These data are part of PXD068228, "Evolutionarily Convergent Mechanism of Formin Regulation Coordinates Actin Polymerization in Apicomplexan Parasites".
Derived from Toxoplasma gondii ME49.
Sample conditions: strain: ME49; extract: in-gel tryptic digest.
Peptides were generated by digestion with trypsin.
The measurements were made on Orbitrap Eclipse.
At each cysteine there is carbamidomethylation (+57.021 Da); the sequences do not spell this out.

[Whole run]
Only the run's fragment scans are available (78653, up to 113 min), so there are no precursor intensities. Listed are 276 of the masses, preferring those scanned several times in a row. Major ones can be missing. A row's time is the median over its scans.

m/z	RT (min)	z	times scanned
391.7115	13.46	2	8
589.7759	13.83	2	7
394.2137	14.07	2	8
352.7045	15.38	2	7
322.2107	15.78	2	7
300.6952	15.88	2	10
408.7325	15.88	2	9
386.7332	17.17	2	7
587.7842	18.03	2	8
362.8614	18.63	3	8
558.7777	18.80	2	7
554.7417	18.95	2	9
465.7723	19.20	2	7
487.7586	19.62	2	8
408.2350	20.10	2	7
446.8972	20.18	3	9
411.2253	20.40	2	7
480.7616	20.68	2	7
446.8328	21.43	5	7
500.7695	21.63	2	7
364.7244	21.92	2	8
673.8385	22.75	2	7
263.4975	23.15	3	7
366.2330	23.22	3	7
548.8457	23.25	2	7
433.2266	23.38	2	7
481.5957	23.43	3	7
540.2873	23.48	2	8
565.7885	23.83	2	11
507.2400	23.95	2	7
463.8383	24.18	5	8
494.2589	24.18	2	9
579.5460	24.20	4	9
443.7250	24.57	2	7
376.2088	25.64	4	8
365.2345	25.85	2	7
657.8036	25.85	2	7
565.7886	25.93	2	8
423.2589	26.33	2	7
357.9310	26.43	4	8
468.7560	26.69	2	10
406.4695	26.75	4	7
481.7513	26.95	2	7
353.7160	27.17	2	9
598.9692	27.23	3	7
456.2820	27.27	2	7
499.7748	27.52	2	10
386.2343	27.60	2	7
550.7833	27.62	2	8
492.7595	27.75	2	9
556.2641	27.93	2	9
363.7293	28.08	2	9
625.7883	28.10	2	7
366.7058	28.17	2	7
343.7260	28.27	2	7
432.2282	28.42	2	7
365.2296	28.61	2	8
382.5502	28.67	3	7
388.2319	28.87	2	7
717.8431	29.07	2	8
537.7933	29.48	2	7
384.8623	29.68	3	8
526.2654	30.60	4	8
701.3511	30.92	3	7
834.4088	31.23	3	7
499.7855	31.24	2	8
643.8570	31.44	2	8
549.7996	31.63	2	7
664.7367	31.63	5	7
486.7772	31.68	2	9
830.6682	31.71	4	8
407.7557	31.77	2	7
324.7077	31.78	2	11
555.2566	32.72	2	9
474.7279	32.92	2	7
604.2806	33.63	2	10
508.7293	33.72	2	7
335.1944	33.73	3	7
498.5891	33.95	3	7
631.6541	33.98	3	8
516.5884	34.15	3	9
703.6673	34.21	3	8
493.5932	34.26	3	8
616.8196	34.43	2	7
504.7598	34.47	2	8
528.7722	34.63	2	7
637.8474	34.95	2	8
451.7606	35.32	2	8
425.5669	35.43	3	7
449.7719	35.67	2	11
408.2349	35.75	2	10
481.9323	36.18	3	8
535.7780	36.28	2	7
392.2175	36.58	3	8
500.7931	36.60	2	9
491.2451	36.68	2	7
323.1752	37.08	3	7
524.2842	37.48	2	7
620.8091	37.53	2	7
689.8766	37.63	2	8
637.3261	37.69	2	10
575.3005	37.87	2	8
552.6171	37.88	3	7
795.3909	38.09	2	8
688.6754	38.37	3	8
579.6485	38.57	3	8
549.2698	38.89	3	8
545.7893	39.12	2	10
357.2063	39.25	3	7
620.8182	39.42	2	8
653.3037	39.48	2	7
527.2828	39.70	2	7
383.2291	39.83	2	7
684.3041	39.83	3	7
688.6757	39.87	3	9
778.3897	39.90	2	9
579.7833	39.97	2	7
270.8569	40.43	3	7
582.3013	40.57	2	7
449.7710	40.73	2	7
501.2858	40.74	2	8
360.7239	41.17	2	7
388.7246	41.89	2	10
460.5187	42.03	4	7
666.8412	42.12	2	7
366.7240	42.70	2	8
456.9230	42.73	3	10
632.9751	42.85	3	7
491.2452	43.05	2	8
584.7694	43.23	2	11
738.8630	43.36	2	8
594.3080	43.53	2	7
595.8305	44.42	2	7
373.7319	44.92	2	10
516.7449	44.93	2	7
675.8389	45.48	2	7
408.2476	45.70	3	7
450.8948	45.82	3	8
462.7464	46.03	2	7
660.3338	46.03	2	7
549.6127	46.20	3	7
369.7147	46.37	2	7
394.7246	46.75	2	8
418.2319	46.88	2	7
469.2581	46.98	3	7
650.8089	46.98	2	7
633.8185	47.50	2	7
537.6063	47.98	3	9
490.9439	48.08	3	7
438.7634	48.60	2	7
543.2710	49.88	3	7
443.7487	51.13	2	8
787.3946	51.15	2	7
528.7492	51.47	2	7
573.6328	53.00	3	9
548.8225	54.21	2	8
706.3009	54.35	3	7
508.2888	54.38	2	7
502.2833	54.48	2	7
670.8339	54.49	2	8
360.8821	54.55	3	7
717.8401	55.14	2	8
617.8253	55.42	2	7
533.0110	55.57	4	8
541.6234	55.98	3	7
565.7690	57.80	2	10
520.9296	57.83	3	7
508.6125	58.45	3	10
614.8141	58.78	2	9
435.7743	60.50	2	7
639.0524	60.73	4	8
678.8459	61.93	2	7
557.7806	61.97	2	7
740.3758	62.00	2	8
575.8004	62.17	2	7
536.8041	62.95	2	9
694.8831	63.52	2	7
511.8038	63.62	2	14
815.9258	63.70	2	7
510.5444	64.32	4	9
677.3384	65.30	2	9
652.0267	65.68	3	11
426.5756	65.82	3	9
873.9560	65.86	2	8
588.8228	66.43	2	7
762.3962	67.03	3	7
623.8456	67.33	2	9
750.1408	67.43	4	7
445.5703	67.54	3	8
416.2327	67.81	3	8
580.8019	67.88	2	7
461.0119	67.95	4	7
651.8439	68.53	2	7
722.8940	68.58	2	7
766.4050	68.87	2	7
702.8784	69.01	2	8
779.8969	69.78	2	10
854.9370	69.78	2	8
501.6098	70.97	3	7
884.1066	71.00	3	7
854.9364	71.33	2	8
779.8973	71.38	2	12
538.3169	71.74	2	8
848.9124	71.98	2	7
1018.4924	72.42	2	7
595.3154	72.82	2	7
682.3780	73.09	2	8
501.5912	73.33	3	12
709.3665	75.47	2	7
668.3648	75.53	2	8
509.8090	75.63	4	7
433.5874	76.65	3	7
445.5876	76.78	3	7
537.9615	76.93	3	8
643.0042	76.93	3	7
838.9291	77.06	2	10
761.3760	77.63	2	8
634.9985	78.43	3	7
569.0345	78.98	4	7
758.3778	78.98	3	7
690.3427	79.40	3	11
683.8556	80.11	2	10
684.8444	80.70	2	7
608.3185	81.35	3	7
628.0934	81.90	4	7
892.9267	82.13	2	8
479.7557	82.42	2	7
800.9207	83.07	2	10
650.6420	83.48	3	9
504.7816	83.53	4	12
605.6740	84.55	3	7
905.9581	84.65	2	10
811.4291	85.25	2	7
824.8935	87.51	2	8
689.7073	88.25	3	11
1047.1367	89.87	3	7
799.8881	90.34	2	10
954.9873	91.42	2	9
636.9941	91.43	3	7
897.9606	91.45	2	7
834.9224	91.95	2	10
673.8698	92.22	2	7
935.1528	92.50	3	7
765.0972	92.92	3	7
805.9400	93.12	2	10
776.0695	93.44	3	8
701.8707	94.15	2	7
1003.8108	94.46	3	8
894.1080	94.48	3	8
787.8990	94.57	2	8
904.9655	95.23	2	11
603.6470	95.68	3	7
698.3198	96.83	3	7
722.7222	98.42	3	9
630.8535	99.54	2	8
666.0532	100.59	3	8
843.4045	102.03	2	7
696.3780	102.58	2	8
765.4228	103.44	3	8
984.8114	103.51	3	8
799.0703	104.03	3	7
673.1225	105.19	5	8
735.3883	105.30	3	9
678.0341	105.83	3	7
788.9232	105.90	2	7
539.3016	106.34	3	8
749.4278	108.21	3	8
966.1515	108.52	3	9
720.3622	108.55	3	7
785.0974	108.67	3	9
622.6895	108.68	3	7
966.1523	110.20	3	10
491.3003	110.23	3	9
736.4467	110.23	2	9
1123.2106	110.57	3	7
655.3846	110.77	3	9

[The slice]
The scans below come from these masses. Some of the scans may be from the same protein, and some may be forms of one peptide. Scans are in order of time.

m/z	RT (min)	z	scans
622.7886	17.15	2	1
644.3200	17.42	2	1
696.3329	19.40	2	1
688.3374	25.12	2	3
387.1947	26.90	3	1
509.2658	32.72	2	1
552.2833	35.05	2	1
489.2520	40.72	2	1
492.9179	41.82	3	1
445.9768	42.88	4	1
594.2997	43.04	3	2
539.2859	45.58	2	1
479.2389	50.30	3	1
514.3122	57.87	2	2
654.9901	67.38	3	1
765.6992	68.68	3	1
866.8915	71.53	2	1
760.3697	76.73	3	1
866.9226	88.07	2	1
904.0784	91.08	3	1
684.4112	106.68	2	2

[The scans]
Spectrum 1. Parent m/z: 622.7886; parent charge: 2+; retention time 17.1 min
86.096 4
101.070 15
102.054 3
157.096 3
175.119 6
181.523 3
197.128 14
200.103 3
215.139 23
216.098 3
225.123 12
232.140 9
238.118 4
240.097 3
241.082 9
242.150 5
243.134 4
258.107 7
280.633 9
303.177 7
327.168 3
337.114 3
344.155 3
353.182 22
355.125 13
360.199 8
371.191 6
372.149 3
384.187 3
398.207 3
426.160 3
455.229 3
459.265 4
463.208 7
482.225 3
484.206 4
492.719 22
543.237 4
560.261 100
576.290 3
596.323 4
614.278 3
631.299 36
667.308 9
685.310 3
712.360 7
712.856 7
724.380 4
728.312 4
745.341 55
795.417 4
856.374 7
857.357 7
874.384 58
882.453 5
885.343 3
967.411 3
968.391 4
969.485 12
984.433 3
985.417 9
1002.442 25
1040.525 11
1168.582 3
Possible peptides:
  ELQENAPCAGR: very strong, 99%
Source protein: Cysteine repeat modular protein B (TGRH88_015880, A0A7J6KC99)
Peaks accounted for: 175.119 [y1]; 232.140 [y2]; 303.177 [y3]; 463.208 [y4]; 560.261 [y5]; 280.633 [y5²⁺]; 631.299 [y6]; 745.341 [y7]; 874.384 [y8]; 1002.442 [y9]; 243.134 [b2]; 371.191 [b3]; 614.278 [b5]; 685.310 [b6]; 543.237 [y5-NH3]; 728.312 [y7-NH3]; 856.374 [y8-H2O]; 857.357 [y8-NH3]; 984.433 [y9-H2O]; 985.417 [y9-NH3]; 492.719 [y9-H2O²⁺]; 225.123 [b2-H2O]; 353.182 [b3-H2O]; 482.225 [b4-H2O]; 667.308 [b6-H2O]; 102.054 [a1]; 215.139 [a2]; 240.097 [internal QE-H2O]; 242.150 [internal LQ]; 258.107 [internal QE]; 372.149 [internal QEN]; 86.096 [imm L/I]; 101.070 [imm Q]
Probably mixed in: VGTNAPSAQASSAQHVGGAR (3+), giving 157.096 [b2]; 360.199 [y4]; 459.265 [y5]; 596.323 [y6]; 724.380 [y7]; 795.417 [y8]; 882.453 [y9]; 969.485 [y10]; 1040.525 [y11]; 1168.582 [y12]

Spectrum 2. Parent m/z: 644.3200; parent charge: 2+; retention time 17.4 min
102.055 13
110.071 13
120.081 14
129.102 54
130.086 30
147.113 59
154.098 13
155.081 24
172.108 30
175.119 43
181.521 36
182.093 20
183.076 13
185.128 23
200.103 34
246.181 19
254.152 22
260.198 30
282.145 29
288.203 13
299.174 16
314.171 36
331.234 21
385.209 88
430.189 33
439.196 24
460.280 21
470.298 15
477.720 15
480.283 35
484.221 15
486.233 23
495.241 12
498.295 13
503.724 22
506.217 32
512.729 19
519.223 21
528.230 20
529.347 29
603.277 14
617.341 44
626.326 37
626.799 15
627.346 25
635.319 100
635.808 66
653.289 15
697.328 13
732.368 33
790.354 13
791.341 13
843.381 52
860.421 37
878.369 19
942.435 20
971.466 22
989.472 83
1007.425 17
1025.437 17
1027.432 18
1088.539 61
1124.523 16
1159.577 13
Possible peptides:
  QAVEQDHSFVK: very strong, 99%
Source protein: Cysteine repeat modular protein B (TGRH88_015880, A0A7J6KC99)
Peaks accounted for: 147.113 [y1]; 246.181 [y2]; 480.283 [y4]; 617.341 [y5]; 732.368 [y6]; 860.421 [y7]; 989.472 [y8]; 495.241 [y8²⁺]; 1088.539 [y9]; 1159.577 [y10]; 200.103 [b2]; 299.174 [b3]; 129.102 [y1-H2O]; 130.086 [y1-NH3]; 971.466 [y8-H2O]; 486.233 [y8-H2O²⁺]; 182.093 [b2-H2O]; 183.076 [b2-NH3]; 282.145 [b3-NH3]; 653.289 [b6-H2O]; 790.354 [b7-H2O]; 791.341 [b7-NH3]; 878.369 [b8-NH3]; 439.196 [b8-H2O²⁺]; 1025.437 [b9-NH3]; 512.729 [b9-H2O²⁺]; 172.108 [a2]; 635.319 [precursor-H2O²⁺]; 635.808 [precursor-NH3²⁺]; 102.055 [imm E]; 110.071 [imm H]; 120.081 [imm F]

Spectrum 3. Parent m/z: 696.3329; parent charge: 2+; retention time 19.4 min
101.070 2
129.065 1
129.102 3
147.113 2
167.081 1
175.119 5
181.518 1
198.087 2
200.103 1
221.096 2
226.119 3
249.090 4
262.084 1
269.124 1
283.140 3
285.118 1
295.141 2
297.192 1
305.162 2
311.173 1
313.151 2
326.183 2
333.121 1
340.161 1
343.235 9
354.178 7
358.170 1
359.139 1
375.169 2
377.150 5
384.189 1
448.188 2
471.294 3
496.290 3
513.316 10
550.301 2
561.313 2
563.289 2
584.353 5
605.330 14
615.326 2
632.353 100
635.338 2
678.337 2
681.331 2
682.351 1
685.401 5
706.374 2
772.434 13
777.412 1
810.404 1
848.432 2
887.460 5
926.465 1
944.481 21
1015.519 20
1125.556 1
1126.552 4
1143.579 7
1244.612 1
Possible peptides:
  M(+15.99)TQAGDSTAPQLR: very strong, 99%
Source protein: Cysteine repeat modular protein B (TGRH88_015880, A0A7J6KC99)
Peaks accounted for: 175.119 [y1]; 513.316 [y4]; 584.353 [y5]; 685.401 [y6]; 772.434 [y7]; 887.460 [y8]; 944.481 [y9]; 1015.519 [y10]; 1143.579 [y11]; 249.090 [b2]; 377.150 [b3]; 448.188 [b4]; 496.290 [y4-NH3]; 926.465 [y9-H2O]; 1126.552 [y11-NH3]; 563.289 [y11-H2O²⁺]; 313.151 [b3-CH4SO]; 359.139 [b3-H2O]; 384.189 [b4-CH4SO]; 221.096 [a2]; 101.070 [imm Q]

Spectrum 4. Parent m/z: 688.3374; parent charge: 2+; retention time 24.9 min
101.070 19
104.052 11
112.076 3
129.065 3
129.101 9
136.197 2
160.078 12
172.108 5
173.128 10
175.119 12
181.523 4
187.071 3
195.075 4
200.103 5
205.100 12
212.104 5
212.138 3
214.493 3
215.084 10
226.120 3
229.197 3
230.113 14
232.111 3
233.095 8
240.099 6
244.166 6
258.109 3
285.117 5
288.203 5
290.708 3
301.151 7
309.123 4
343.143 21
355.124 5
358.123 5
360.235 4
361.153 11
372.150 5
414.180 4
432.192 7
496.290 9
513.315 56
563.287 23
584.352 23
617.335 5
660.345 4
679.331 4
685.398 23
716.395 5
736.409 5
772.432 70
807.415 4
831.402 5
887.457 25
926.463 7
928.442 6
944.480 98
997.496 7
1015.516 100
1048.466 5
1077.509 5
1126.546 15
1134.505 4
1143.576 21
Against scan 3, this peptide measures about 15.99 Da lighter. Recurring here: that scan's y4, y5, y6, y7, y8, y9, y10 and y11. Moved by the same mass: that scan's b2 to 233.095, b3 to 361.153, b4 to 432.192.
Possible peptides:
  MTQAGDSTAPQLR: very strong, 99%
Source protein: Cysteine repeat modular protein B (TGRH88_015880, A0A7J6KC99)
Peaks accounted for: 175.119 [y1]; 288.203 [y2]; 513.315 [y4]; 584.352 [y5]; 685.398 [y6]; 772.432 [y7]; 887.457 [y8]; 944.480 [y9]; 1015.516 [y10]; 1143.576 [y11]; 233.095 [b2]; 361.153 [b3]; 432.192 [b4]; 496.290 [y4-NH3]; 926.463 [y9-H2O]; 997.496 [y10-H2O]; 1126.546 [y11-NH3]; 563.287 [y11-H2O²⁺]; 215.084 [b2-H2O]; 343.143 [b3-H2O]; 414.180 [b4-H2O]; 205.100 [a2]; 679.331 [precursor-H2O²⁺]; 129.065 [internal AG]; 172.108 [internal QA-CO]; 200.103 [internal QA]; 212.104 [internal TQ-H2O]; 226.120 [internal PQ]; 230.113 [internal TQ]; 301.151 [internal TQA]; 372.150 [internal QAGD]; 101.070 [imm Q]; 104.052 [imm M]

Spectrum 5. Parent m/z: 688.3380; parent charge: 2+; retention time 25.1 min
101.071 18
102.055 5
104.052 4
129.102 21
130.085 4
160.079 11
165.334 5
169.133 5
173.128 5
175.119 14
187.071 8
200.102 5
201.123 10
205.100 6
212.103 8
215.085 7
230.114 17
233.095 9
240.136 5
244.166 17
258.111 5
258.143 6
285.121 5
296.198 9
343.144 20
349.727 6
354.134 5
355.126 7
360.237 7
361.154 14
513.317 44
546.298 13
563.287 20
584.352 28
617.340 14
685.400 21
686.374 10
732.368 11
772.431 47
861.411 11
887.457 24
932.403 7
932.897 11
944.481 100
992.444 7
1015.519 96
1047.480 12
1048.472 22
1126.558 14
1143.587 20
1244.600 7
Same precursor as scan 4 and at about the same time. Recurring here: scan 4's y1, y4, y5, y6, y7, y8, y9 and y10.
Possible peptides:
  MTQAGDSTAPQLR: very strong, 99%
Source protein: Cysteine repeat modular protein B (TGRH88_015880, A0A7J6KC99)
Peaks accounted for: 175.119 [y1]; 513.317 [y4]; 584.352 [y5]; 685.400 [y6]; 772.431 [y7]; 887.457 [y8]; 944.481 [y9]; 1015.519 [y10]; 233.095 [b2]; 361.154 [b3]; 1126.558 [y11-NH3]; 563.287 [y11-H2O²⁺]; 215.085 [b2-H2O]; 343.144 [b3-H2O]; 205.100 [a2]; 200.102 [internal QA]; 212.103 [internal TQ-H2O]; 230.114 [internal TQ]; 101.071 [imm Q]; 104.052 [imm M]

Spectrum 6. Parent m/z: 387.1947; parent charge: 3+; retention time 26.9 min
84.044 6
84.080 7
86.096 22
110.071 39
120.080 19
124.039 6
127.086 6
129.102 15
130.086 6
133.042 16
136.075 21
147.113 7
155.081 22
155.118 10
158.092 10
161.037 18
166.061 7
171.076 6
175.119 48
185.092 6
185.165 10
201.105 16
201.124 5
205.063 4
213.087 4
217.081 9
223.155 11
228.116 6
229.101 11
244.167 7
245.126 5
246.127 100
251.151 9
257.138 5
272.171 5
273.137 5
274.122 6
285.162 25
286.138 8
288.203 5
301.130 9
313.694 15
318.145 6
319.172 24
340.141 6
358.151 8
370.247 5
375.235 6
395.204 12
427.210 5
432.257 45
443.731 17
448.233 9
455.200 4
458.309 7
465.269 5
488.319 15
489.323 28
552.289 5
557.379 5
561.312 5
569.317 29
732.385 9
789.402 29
Possible peptides:
  CIPGYHLSGR: very strong, 99%
Source protein: Cysteine repeat modular protein B (TGRH88_015880, A0A7J6KC99)
Peaks accounted for: 175.119 [y1]; 319.172 [y3]; 432.257 [y4]; 569.317 [y5]; 285.162 [y5²⁺]; 732.385 [y6]; 789.402 [y7]; 395.204 [y7²⁺]; 443.731 [y8²⁺]; 274.122 [b2]; 158.092 [y1-NH3]; 552.289 [y5-NH3]; 133.042 [a1]; 246.127 [a2]; 127.086 [internal PG-CO]; 155.081 [internal PG]; 201.124 [internal LS]; 223.155 [internal HL-CO]; 251.151 [internal HL]; 273.137 [internal YH-CO]; 301.130 [internal YH]; 318.145 [internal PGY]; 358.151 [internal GYH]; 86.096 [imm L/I]; 110.071 [imm H]; 136.075 [imm Y]

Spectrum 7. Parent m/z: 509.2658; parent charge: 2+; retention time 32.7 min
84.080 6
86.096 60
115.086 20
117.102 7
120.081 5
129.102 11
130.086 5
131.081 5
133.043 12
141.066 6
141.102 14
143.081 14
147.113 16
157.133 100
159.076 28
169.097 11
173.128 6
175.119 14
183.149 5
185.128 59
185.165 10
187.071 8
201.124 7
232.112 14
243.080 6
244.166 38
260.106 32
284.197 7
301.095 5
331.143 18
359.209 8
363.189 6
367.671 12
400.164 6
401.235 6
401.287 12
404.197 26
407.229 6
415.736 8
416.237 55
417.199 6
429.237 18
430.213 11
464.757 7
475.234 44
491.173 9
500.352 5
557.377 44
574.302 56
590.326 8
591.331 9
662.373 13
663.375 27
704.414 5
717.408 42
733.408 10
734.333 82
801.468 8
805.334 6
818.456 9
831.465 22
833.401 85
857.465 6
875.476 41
Possible peptides:
  AIVCVACPK: very strong, 99%
Source protein: Cysteine repeat modular protein B (TGRH88_015880, A0A7J6KC99)
Peaks accounted for: 147.113 [y1]; 244.166 [y2]; 404.197 [y3]; 475.234 [y4]; 574.302 [y5]; 734.333 [y6]; 367.671 [y6²⁺]; 833.401 [y7]; 185.128 [b2]; 284.197 [b3]; 129.102 [y1-H2O]; 130.086 [y1-NH3]; 157.133 [a2]; 232.112 [internal VC-CO]; 260.106 [internal VC]; 331.143 [internal CVA]; 430.213 [internal VCVA]; 491.173 [internal CVAC]; 84.080 [imm K-NH3]; 86.096 [imm L/I]; 133.043 [imm C(cam)]

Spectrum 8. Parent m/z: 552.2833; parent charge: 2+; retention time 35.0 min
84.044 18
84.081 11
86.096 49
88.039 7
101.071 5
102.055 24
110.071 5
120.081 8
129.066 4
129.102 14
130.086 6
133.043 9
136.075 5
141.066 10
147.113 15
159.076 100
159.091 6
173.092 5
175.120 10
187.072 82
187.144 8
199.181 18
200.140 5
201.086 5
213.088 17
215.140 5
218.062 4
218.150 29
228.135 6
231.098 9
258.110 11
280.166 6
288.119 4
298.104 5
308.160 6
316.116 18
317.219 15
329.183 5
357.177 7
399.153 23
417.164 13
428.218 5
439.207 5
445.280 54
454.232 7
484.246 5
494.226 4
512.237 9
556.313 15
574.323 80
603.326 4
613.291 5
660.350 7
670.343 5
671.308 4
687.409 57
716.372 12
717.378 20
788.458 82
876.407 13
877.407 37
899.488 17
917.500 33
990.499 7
Possible peptides:
  DAETIEGAVAK: very strong, 99%
Source protein: Cysteine repeat modular protein B (TGRH88_015880, A0A7J6KC99)
Peaks accounted for: 147.113 [y1]; 218.150 [y2]; 317.219 [y3]; 445.280 [y5]; 574.323 [y6]; 687.409 [y7]; 788.458 [y8]; 917.500 [y9]; 187.072 [b2]; 316.116 [b3]; 417.164 [b4]; 129.102 [y1-H2O]; 130.086 [y1-NH3]; 200.140 [y2-H2O]; 556.313 [y6-H2O]; 899.488 [y9-H2O]; 298.104 [b3-H2O]; 399.153 [b4-H2O]; 512.237 [b5-H2O]; 88.039 [a1]; 159.076 [a2]; 288.119 [a3]; 101.071 [internal GA-CO]; 129.066 [internal GA]; 173.092 [internal AE-CO]; 187.144 [internal TI-CO]; 201.086 [internal AE]; 213.088 [internal ET-H2O]; 215.140 [internal TI]; 228.135 [internal GAV]; 231.098 [internal ET]; 258.110 [internal EGA]; 357.177 [internal EGAV]; 84.044 [imm E-H2O]; 84.081 [imm K-NH3]; 86.096 [imm L/I]; 102.055 [imm E]

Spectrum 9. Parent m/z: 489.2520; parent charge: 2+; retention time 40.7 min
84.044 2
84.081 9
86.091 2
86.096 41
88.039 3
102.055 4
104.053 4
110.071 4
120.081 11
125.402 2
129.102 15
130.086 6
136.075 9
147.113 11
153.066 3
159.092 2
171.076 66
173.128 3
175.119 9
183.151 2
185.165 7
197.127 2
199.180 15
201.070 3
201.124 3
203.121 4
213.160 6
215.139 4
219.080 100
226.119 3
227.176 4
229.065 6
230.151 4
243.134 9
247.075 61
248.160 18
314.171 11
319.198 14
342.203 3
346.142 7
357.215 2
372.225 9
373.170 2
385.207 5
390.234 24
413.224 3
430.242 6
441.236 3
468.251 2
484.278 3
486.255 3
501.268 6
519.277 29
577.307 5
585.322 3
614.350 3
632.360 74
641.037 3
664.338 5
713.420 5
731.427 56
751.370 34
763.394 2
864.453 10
Possible peptides:
  DMVLEAATK: very strong, 99%
Source protein: Cysteine repeat modular protein B (TGRH88_015880, A0A7J6KC99)
Peaks accounted for: 147.113 [y1]; 248.160 [y2]; 319.198 [y3]; 390.234 [y4]; 519.277 [y5]; 632.360 [y6]; 731.427 [y7]; 247.075 [b2]; 346.142 [b3]; 129.102 [y1-H2O]; 130.086 [y1-NH3]; 230.151 [y2-H2O]; 372.225 [y4-H2O]; 501.268 [y5-H2O]; 614.350 [y6-H2O]; 713.420 [y7-H2O]; 357.215 [y7-H2O²⁺]; 229.065 [b2-H2O]; 88.039 [a1]; 219.080 [a2]; 185.165 [internal VL-CO]; 213.160 [internal VL]; 215.139 [internal LE-CO]; 243.134 [internal LE]; 314.171 [internal LEA]; 342.203 [internal VLE]; 373.170 [internal EAAT]; 385.207 [internal LEAA]; 84.044 [imm E-H2O]; 84.081 [imm K-NH3]; 86.096 [imm L/I]; 102.055 [imm E]; 104.053 [imm M]
Probably mixed in: ILSSFPASR (2+), giving 175.119 [y1]; 227.176 [b2]; 430.242 [y4]; 577.307 [y5]; 664.338 [y6]; 751.370 [y7]; 864.453 [y8]

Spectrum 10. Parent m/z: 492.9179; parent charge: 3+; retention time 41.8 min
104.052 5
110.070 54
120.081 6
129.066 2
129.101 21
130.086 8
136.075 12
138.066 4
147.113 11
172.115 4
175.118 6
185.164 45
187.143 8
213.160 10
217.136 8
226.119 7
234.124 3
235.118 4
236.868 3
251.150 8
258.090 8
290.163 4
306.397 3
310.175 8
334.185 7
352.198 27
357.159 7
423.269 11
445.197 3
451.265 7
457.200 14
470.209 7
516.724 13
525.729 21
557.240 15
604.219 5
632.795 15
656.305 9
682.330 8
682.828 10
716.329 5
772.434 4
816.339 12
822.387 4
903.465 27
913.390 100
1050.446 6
Possible peptides:
  IVTLHPCVSCYK: very strong, 99%
Source protein: Cysteine repeat modular protein B (TGRH88_015880, A0A7J6KC99)
Peaks accounted for: 147.113 [y1]; 310.175 [y2]; 470.209 [y3]; 557.240 [y4]; 656.305 [y5]; 816.339 [y6]; 913.390 [y7]; 457.200 [y7²⁺]; 1050.446 [y8]; 525.729 [y8²⁺]; 632.795 [y10²⁺]; 682.330 [y11²⁺]; 213.160 [b2]; 129.101 [y1-H2O]; 130.086 [y1-NH3]; 516.724 [y8-H2O²⁺]; 185.164 [a2]; 235.118 [internal HP]; 251.150 [internal LH]; 258.090 [internal PC]; 334.185 [internal TLH-H2O]; 352.198 [internal TLH]; 357.159 [internal PCV]; 451.265 [internal VTLH]; 604.219 [internal PCVSC]; 110.070 [imm H]; 136.075 [imm Y]; 682.828 [y11²⁺ M+1]

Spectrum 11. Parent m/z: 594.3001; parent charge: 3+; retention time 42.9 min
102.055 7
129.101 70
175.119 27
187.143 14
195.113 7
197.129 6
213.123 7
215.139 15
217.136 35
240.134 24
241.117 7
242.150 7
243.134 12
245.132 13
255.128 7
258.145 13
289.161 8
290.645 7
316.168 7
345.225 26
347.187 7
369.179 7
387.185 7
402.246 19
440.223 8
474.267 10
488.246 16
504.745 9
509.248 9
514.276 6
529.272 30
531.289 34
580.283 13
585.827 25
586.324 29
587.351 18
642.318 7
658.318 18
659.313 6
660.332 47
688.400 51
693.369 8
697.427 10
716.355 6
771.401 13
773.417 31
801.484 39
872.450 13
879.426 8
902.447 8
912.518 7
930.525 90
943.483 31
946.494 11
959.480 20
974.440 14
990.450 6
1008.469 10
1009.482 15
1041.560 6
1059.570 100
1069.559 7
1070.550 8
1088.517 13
Possible peptides:
  KENHALEGELEELNR: very strong, 99%
Source protein: Cysteine repeat modular protein B (TGRH88_015880, A0A7J6KC99)
Peaks accounted for: 175.119 [y1]; 289.161 [y2]; 402.246 [y3]; 531.289 [y4]; 660.332 [y5]; 773.417 [y6]; 902.447 [y7]; 959.480 [y8]; 1088.517 [y9]; 258.145 [b2]; 509.248 [b4]; 255.128 [b4²⁺]; 580.283 [b5]; 290.645 [b5²⁺]; 693.369 [b6]; 347.187 [b6²⁺]; 879.426 [b8]; 440.223 [b8²⁺]; 1008.469 [b9]; 504.745 [b9²⁺]; 642.318 [y5-H2O]; 240.134 [b2-H2O]; 241.117 [b2-NH3]; 990.450 [b9-H2O]; 102.055 [imm E]

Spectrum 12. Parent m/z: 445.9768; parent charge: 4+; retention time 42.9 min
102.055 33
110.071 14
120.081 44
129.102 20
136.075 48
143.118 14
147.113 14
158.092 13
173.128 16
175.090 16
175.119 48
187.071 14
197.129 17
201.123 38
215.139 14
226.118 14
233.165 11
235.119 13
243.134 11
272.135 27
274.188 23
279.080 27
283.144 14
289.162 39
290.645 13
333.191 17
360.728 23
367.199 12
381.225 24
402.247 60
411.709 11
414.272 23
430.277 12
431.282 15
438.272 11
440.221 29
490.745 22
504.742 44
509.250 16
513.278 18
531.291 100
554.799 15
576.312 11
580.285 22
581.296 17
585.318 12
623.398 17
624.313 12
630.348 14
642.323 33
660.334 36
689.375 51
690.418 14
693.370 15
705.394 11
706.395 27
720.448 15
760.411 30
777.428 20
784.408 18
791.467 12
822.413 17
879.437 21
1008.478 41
Same neutral mass as scan 11, at another charge and at about the same time. Recurring here: that scan's b8²⁺, b9, b9²⁺, y1, y2, y3, y4 and y5.
Possible peptides:
  KENHALEGELEELNR: very strong, 99%
Source protein: Cysteine repeat modular protein B (TGRH88_015880, A0A7J6KC99)
Peaks accounted for: 175.119 [y1]; 289.162 [y2]; 402.247 [y3]; 531.291 [y4]; 660.334 [y5]; 509.250 [b4]; 580.285 [b5]; 290.645 [b5²⁺]; 693.370 [b6]; 822.413 [b7]; 411.709 [b7²⁺]; 879.437 [b8]; 440.221 [b8²⁺]; 1008.478 [b9]; 504.742 [b9²⁺]; 158.092 [y1-NH3]; 272.135 [y2-NH3]; 513.278 [y4-H2O]; 642.323 [y5-H2O]; 187.071 [internal EG]; 215.139 [internal LE-CO]; 243.134 [internal LE]; 102.055 [imm E]; 110.071 [imm H]

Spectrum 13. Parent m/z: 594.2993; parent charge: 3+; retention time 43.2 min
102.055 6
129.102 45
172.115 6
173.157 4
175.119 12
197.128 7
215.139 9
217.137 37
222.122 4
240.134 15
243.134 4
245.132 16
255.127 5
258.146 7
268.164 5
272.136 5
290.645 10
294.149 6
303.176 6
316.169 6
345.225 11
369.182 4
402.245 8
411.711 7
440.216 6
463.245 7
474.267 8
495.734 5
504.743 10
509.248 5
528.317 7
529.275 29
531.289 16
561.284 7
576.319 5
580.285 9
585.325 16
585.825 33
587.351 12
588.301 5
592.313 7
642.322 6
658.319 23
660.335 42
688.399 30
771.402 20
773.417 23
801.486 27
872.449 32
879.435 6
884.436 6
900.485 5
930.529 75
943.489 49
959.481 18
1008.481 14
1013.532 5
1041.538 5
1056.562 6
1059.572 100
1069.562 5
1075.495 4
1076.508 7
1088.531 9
Same neutral mass as scan 12, in a different charge state and at about the same time. Shared peaks include scan 12's b8, b8²⁺, b9, b9²⁺, y1, y3, y4 and y5.
Possible peptides:
  KENHALEGELEELNR: very strong, 99%
Source protein: Cysteine repeat modular protein B (TGRH88_015880, A0A7J6KC99)
Peaks accounted for: 175.119 [y1]; 402.245 [y3]; 531.289 [y4]; 660.335 [y5]; 773.417 [y6]; 959.481 [y8]; 1088.531 [y9]; 258.146 [b2]; 509.248 [b4]; 255.127 [b4²⁺]; 580.285 [b5]; 290.645 [b5²⁺]; 411.711 [b7²⁺]; 879.435 [b8]; 440.216 [b8²⁺]; 1008.481 [b9]; 504.743 [b9²⁺]; 561.284 [b10²⁺]; 272.136 [y2-NH3]; 642.322 [y5-H2O]; 884.436 [y7-H2O]; 592.313 [y10-H2O²⁺]; 240.134 [b2-H2O]; 495.734 [b9-H2O²⁺]; 588.301 [precursor-H2O³⁺]; 102.055 [imm E]

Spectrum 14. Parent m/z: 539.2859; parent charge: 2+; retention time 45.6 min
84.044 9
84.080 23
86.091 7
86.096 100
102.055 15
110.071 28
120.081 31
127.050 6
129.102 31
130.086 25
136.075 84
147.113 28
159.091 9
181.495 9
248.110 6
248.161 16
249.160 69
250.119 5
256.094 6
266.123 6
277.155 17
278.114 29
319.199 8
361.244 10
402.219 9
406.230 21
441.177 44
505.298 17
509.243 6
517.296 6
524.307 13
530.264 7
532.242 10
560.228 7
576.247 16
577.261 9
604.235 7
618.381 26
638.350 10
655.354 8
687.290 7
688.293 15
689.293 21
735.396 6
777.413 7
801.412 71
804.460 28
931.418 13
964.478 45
Possible peptides:
  IYYNYITK: very strong, 99%
Source protein: Cysteine repeat modular protein B (TGRH88_015880, A0A7J6KC99)
Peaks accounted for: 147.113 [y1]; 248.161 [y2]; 361.244 [y3]; 524.307 [y4]; 638.350 [y5]; 801.412 [y6]; 964.478 [y7]; 277.155 [b2]; 129.102 [y1-H2O]; 130.086 [y1-NH3]; 249.160 [a2]; 250.119 [internal YN-CO]; 278.114 [internal YN]; 441.177 [internal YYN]; 84.080 [imm K-NH3]; 86.096 [imm L/I]; 136.075 [imm Y]

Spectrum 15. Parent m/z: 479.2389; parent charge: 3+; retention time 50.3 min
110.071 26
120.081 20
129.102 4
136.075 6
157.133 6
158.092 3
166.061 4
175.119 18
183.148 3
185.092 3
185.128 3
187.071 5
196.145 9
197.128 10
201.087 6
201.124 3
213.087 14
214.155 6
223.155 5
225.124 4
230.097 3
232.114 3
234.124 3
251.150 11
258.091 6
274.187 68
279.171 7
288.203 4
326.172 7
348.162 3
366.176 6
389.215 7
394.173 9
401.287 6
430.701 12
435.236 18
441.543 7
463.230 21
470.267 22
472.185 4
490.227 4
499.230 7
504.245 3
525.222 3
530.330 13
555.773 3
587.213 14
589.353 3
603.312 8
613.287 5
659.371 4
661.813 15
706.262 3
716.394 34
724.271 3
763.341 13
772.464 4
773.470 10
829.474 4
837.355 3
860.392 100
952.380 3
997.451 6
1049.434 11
Possible peptides:
  IPDIHPCVDDVR: very strong, 99%
Source protein: Cysteine repeat modular protein B (TGRH88_015880, A0A7J6KC99)
Peaks accounted for: 175.119 [y1]; 274.187 [y2]; 389.215 [y3]; 504.245 [y4]; 603.312 [y5]; 763.341 [y6]; 860.392 [y7]; 430.701 [y7²⁺]; 997.451 [y8]; 499.230 [y8²⁺]; 555.773 [y9²⁺]; 613.287 [y10²⁺]; 661.813 [y11²⁺]; 441.543 [y11³⁺]; 326.172 [b3]; 158.092 [y1-NH3]; 490.227 [y8-H2O²⁺]; 183.148 [a2]; 185.092 [internal PD-CO]; 213.087 [internal PD]; 223.155 [internal IH-CO]; 230.097 [internal PC-CO]; 251.150 [internal IH]; 258.091 [internal PC]; 366.176 [internal DIH]; 463.230 [internal PDIH]; 472.185 [internal PCVD]; 587.213 [internal PCVDD]; 110.071 [imm H]

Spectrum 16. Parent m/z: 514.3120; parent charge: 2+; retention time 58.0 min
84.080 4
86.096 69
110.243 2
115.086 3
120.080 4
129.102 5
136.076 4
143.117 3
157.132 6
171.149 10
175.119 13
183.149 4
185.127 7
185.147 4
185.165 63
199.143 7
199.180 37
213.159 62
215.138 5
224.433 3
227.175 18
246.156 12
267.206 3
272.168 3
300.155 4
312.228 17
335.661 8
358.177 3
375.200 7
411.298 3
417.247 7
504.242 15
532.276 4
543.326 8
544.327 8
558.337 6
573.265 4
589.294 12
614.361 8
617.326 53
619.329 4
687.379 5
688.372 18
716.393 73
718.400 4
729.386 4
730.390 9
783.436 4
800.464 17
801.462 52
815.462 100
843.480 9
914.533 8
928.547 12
Possible peptides:
  VLVVLEEAR: very strong, 99%
Source protein: Cysteine repeat modular protein B (TGRH88_015880, A0A7J6KC99)
Peaks accounted for: 175.119 [y1]; 246.156 [y2]; 375.200 [y3]; 504.242 [y4]; 617.326 [y5]; 716.393 [y6]; 815.462 [y7]; 928.547 [y8]; 213.159 [b2]; 312.228 [b3]; 411.298 [b4]; 185.165 [a2]; 171.149 [internal VV-CO]; 199.143 [internal VV]; 86.096 [imm L/I]
Probably mixed in: LILVGDGGVGK (2+), giving 227.175 [b2]; 417.247 [y5]; 532.276 [y6]; 589.294 [y7]; 914.533 [y10]

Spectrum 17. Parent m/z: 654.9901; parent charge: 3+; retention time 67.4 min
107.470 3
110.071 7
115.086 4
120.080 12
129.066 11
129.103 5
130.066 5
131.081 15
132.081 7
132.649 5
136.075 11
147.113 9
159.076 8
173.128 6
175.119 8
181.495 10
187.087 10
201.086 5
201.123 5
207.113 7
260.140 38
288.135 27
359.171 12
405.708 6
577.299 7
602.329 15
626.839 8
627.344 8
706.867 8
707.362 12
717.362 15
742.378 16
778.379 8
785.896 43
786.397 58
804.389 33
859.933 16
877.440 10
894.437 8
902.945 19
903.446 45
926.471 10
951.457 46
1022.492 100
Possible peptides:
  SASFSACVARPGFYLSSR: strong, 90%
Source protein: Cysteine repeat modular protein B (TGRH88_015880, A0A7J6KC99)
Peaks accounted for: 175.119 [y1]; 926.471 [y8]; 626.839 [y11²⁺]; 706.867 [y12²⁺]; 742.378 [y13²⁺]; 785.896 [y14²⁺]; 902.945 [y16²⁺]; 159.076 [b2]; 894.437 [y16-NH3²⁺]; 131.081 [a2]; 120.080 [imm F]; 136.075 [imm Y]; 627.344 [y11²⁺ M+1]; 707.362 [y12²⁺ M+1]; 786.397 [y14²⁺ M+1]
Probably mixed in: TWAFSDIQEGR (2+), giving 288.135 [b2]; 359.171 [b3]; 602.329 [y5]; 804.389 [y7]; 951.457 [y8]; 1022.492 [y9]

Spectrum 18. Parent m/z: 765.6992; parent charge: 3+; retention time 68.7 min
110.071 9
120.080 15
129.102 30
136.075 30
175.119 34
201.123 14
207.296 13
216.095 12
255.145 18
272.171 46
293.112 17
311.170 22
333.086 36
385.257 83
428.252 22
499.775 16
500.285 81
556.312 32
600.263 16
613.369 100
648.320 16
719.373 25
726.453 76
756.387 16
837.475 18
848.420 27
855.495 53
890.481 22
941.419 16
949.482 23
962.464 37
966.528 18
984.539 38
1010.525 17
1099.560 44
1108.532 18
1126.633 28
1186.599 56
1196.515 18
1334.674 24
Possible peptides:
  KAEVQYENM(+15.99)SDEELLDLPR: very strong, 99%
Source protein: Cysteine repeat modular protein B (TGRH88_015880, A0A7J6KC99)
Peaks accounted for: 175.119 [y1]; 272.171 [y2]; 385.257 [y3]; 500.285 [y4]; 613.369 [y5]; 726.453 [y6]; 855.495 [y7]; 984.539 [y8]; 1099.560 [y9]; 1186.599 [y10]; 428.252 [b4]; 556.312 [b5]; 719.373 [b6]; 848.420 [b7]; 962.464 [b8]; 1196.515 [b10]; 255.145 [y2-NH3]; 837.475 [y7-H2O]; 966.528 [y8-H2O]; 311.170 [b3-H2O]; 293.112 [internal YE]; 136.075 [imm Y]

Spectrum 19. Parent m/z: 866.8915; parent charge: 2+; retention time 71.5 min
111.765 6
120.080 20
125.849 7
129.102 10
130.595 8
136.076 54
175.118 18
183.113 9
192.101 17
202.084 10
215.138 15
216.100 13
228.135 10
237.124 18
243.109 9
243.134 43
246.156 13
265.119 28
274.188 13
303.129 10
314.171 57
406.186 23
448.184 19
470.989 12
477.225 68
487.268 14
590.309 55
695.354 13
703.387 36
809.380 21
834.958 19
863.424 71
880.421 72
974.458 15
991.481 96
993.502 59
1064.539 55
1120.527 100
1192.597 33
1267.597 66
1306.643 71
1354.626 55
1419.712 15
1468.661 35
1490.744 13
Possible peptides:
  YTNSFEQCIIACAR: very strong, 99%
Source protein: Cysteine repeat modular protein B (TGRH88_015880, A0A7J6KC99)
Peaks accounted for: 175.118 [y1]; 246.156 [y2]; 406.186 [y3]; 477.225 [y4]; 590.309 [y5]; 703.387 [y6]; 863.424 [y7]; 991.481 [y8]; 1120.527 [y9]; 1267.597 [y10]; 1354.626 [y11]; 1468.661 [y12]; 265.119 [b2]; 974.458 [y8-NH3]; 448.184 [b4-H2O]; 237.124 [a2]; 202.084 [internal NS]; 216.100 [internal TN]; 303.129 [internal TNS]; 120.080 [imm F]; 136.076 [imm Y]

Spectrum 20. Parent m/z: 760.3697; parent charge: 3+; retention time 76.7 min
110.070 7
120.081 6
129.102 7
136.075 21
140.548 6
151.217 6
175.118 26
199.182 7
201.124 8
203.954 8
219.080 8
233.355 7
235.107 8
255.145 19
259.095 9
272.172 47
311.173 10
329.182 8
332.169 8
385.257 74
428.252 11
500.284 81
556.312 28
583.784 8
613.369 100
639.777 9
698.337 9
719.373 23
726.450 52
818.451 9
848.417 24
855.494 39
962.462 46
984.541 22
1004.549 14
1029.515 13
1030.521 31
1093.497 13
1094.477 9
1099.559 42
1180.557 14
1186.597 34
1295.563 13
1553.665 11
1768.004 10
Relative to scan 18, the neutral mass is about 15.99 Da lighter. Recurring here: that scan's y3, y4, y5, y6, y7, y8, y9 and y10.
Possible peptides:
  KAEVQYENMSDEELLDLPR: very strong, 99%
Source protein: Cysteine repeat modular protein B (TGRH88_015880, A0A7J6KC99)
Peaks accounted for: 175.118 [y1]; 272.172 [y2]; 385.257 [y3]; 500.284 [y4]; 613.369 [y5]; 726.450 [y6]; 855.494 [y7]; 984.541 [y8]; 1099.559 [y9]; 1186.597 [y10]; 329.182 [b3]; 428.252 [b4]; 556.312 [b5]; 719.373 [b6]; 848.417 [b7]; 962.462 [b8]; 1093.497 [b9]; 1295.563 [b11]; 1553.665 [b13]; 255.145 [y2-NH3]; 311.173 [b3-H2O]; 639.777 [b11-NH3²⁺]; 219.080 [internal MS]; 259.095 [internal EE]; 136.075 [imm Y]

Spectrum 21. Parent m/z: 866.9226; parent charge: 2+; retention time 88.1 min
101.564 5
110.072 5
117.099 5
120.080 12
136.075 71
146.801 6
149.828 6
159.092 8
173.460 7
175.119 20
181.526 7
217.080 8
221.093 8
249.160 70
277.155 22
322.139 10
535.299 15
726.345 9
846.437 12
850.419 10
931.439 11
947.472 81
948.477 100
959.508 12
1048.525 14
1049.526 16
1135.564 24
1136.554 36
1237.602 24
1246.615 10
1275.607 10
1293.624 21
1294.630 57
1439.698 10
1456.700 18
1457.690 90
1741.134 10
Possible peptides:
  YIYGTSTPWENFVR: very strong, 99%
Source protein: Cysteine repeat modular protein B (TGRH88_015880, A0A7J6KC99)
Peaks accounted for: 175.119 [y1]; 535.299 [y4]; 850.419 [y6]; 947.472 [y7]; 1048.525 [y8]; 1135.564 [y9]; 1293.624 [y11]; 1456.700 [y12]; 277.155 [b2]; 1275.607 [y11-H2O]; 249.160 [a2]; 221.093 [internal YG]; 322.139 [internal YGT]; 120.080 [imm F]; 136.075 [imm Y]; 159.092 [imm W]; 1049.526 [y8 M+1]

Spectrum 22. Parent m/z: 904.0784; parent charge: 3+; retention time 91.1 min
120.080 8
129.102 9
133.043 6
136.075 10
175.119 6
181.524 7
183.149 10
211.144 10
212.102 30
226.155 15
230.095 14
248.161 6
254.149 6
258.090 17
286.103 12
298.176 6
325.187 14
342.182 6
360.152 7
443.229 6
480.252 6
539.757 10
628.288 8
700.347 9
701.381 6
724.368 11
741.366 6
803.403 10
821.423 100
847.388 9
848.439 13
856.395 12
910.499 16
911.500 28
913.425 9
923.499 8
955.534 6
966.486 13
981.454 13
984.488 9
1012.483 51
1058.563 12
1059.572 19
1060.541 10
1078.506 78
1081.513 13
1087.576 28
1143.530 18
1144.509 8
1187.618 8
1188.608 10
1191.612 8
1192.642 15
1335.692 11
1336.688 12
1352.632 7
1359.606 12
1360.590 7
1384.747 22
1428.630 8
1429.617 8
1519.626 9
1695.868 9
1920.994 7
Possible peptides:
  NTFQHLDGVMTDCLPCPPFTMTK: very strong, 99%
Source protein: Cysteine repeat modular protein B (TGRH88_015880, A0A7J6KC99)
Peaks accounted for: 248.161 [y2]; 480.252 [y4]; 724.368 [y6]; 821.423 [y7]; 981.454 [y8]; 1078.506 [y9]; 539.757 [y9²⁺]; 1191.612 [y10]; 628.288 [b5]; 741.366 [b6]; 856.395 [b7]; 913.425 [b8]; 1012.483 [b9]; 1143.530 [b10]; 1359.606 [b12]; 1519.626 [b13]; 129.102 [y1-H2O]; 803.403 [y7-H2O]; 984.488 [a9]; 183.149 [internal LP-CO]; 211.144 [internal LP]; 230.095 [internal PC-CO]; 258.090 [internal PC]; 342.182 [internal PPF]; 443.229 [internal PPFT]; 120.080 [imm F]; 133.043 [imm C(cam)]

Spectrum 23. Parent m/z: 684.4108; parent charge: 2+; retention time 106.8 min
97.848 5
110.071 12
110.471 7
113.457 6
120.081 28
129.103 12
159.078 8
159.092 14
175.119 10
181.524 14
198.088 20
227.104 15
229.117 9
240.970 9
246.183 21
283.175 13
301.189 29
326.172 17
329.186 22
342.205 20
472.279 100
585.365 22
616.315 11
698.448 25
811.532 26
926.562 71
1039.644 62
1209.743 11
Possible peptides:
  GTGLIDILLPEVK: very strong, 99%
Source protein: Cysteine repeat modular protein B (TGRH88_015880, A0A7J6KC99)
Peaks accounted for: 246.183 [y2]; 472.279 [y4]; 585.365 [y5]; 698.448 [y6]; 811.532 [y7]; 926.562 [y8]; 1039.644 [y9]; 1209.743 [y11]; 159.078 [b2]; 329.186 [b4]; 129.103 [y1-H2O]; 198.088 [b3-H2O]; 301.189 [a4]; 227.104 [internal PE]; 229.117 [internal ID]; 326.172 [internal PEV]; 342.205 [internal LID]

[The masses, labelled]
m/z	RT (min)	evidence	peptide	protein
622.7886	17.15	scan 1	ELQENAPCAGR	TGRH88_015880
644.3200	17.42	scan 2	QAVEQDHSFVK	TGRH88_015880
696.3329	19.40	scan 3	M(+15.99)TQAGDSTAPQLR	TGRH88_015880
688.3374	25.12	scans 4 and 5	MTQAGDSTAPQLR	TGRH88_015880
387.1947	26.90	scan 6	CIPGYHLSGR	TGRH88_015880
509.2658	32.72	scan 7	AIVCVACPK	TGRH88_015880
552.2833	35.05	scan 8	DAETIEGAVAK	TGRH88_015880
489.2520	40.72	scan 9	DMVLEAATK	TGRH88_015880
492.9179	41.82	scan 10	IVTLHPCVSCYK	TGRH88_015880
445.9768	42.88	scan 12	KENHALEGELEELNR	TGRH88_015880
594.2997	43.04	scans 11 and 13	KENHALEGELEELNR	TGRH88_015880
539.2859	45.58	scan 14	IYYNYITK	TGRH88_015880
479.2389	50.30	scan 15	IPDIHPCVDDVR	TGRH88_015880
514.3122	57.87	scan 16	VLVVLEEAR	TGRH88_015880
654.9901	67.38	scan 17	SASFSACVARPGFYLSSR	TGRH88_015880
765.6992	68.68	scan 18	KAEVQYENM(+15.99)SDEELLDLPR	TGRH88_015880
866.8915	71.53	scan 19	YTNSFEQCIIACAR	TGRH88_015880
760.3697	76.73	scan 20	KAEVQYENMSDEELLDLPR	TGRH88_015880
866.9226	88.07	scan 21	YIYGTSTPWENFVR	TGRH88_015880
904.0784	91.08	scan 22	NTFQHLDGVMTDCLPCPPFTMTK	TGRH88_015880
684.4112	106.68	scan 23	GTGLIDILLPEVK	TGRH88_015880

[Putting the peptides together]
- Scans 1, 2, 3, 4, 5, 6, 7, 8, 9, 10, 11, 12, 13, 14, 15, 16, 17, 18, 19, 20, 21, 22 and 23: 18 peptides of Cysteine repeat modular protein B (TGRH88_015880, A0A7J6KC99). These scans cover residues 5698-5729, 5733-5750, 5799-5817, 5822-5834, 5838-5851, 5977-5986, 6182-6193, 6270-6280, 6284-6294, 6336-6346, 6463-6474, 6659-6667, 6694-6707, 6972-6988 and 7166-7193 of its 7603 residues.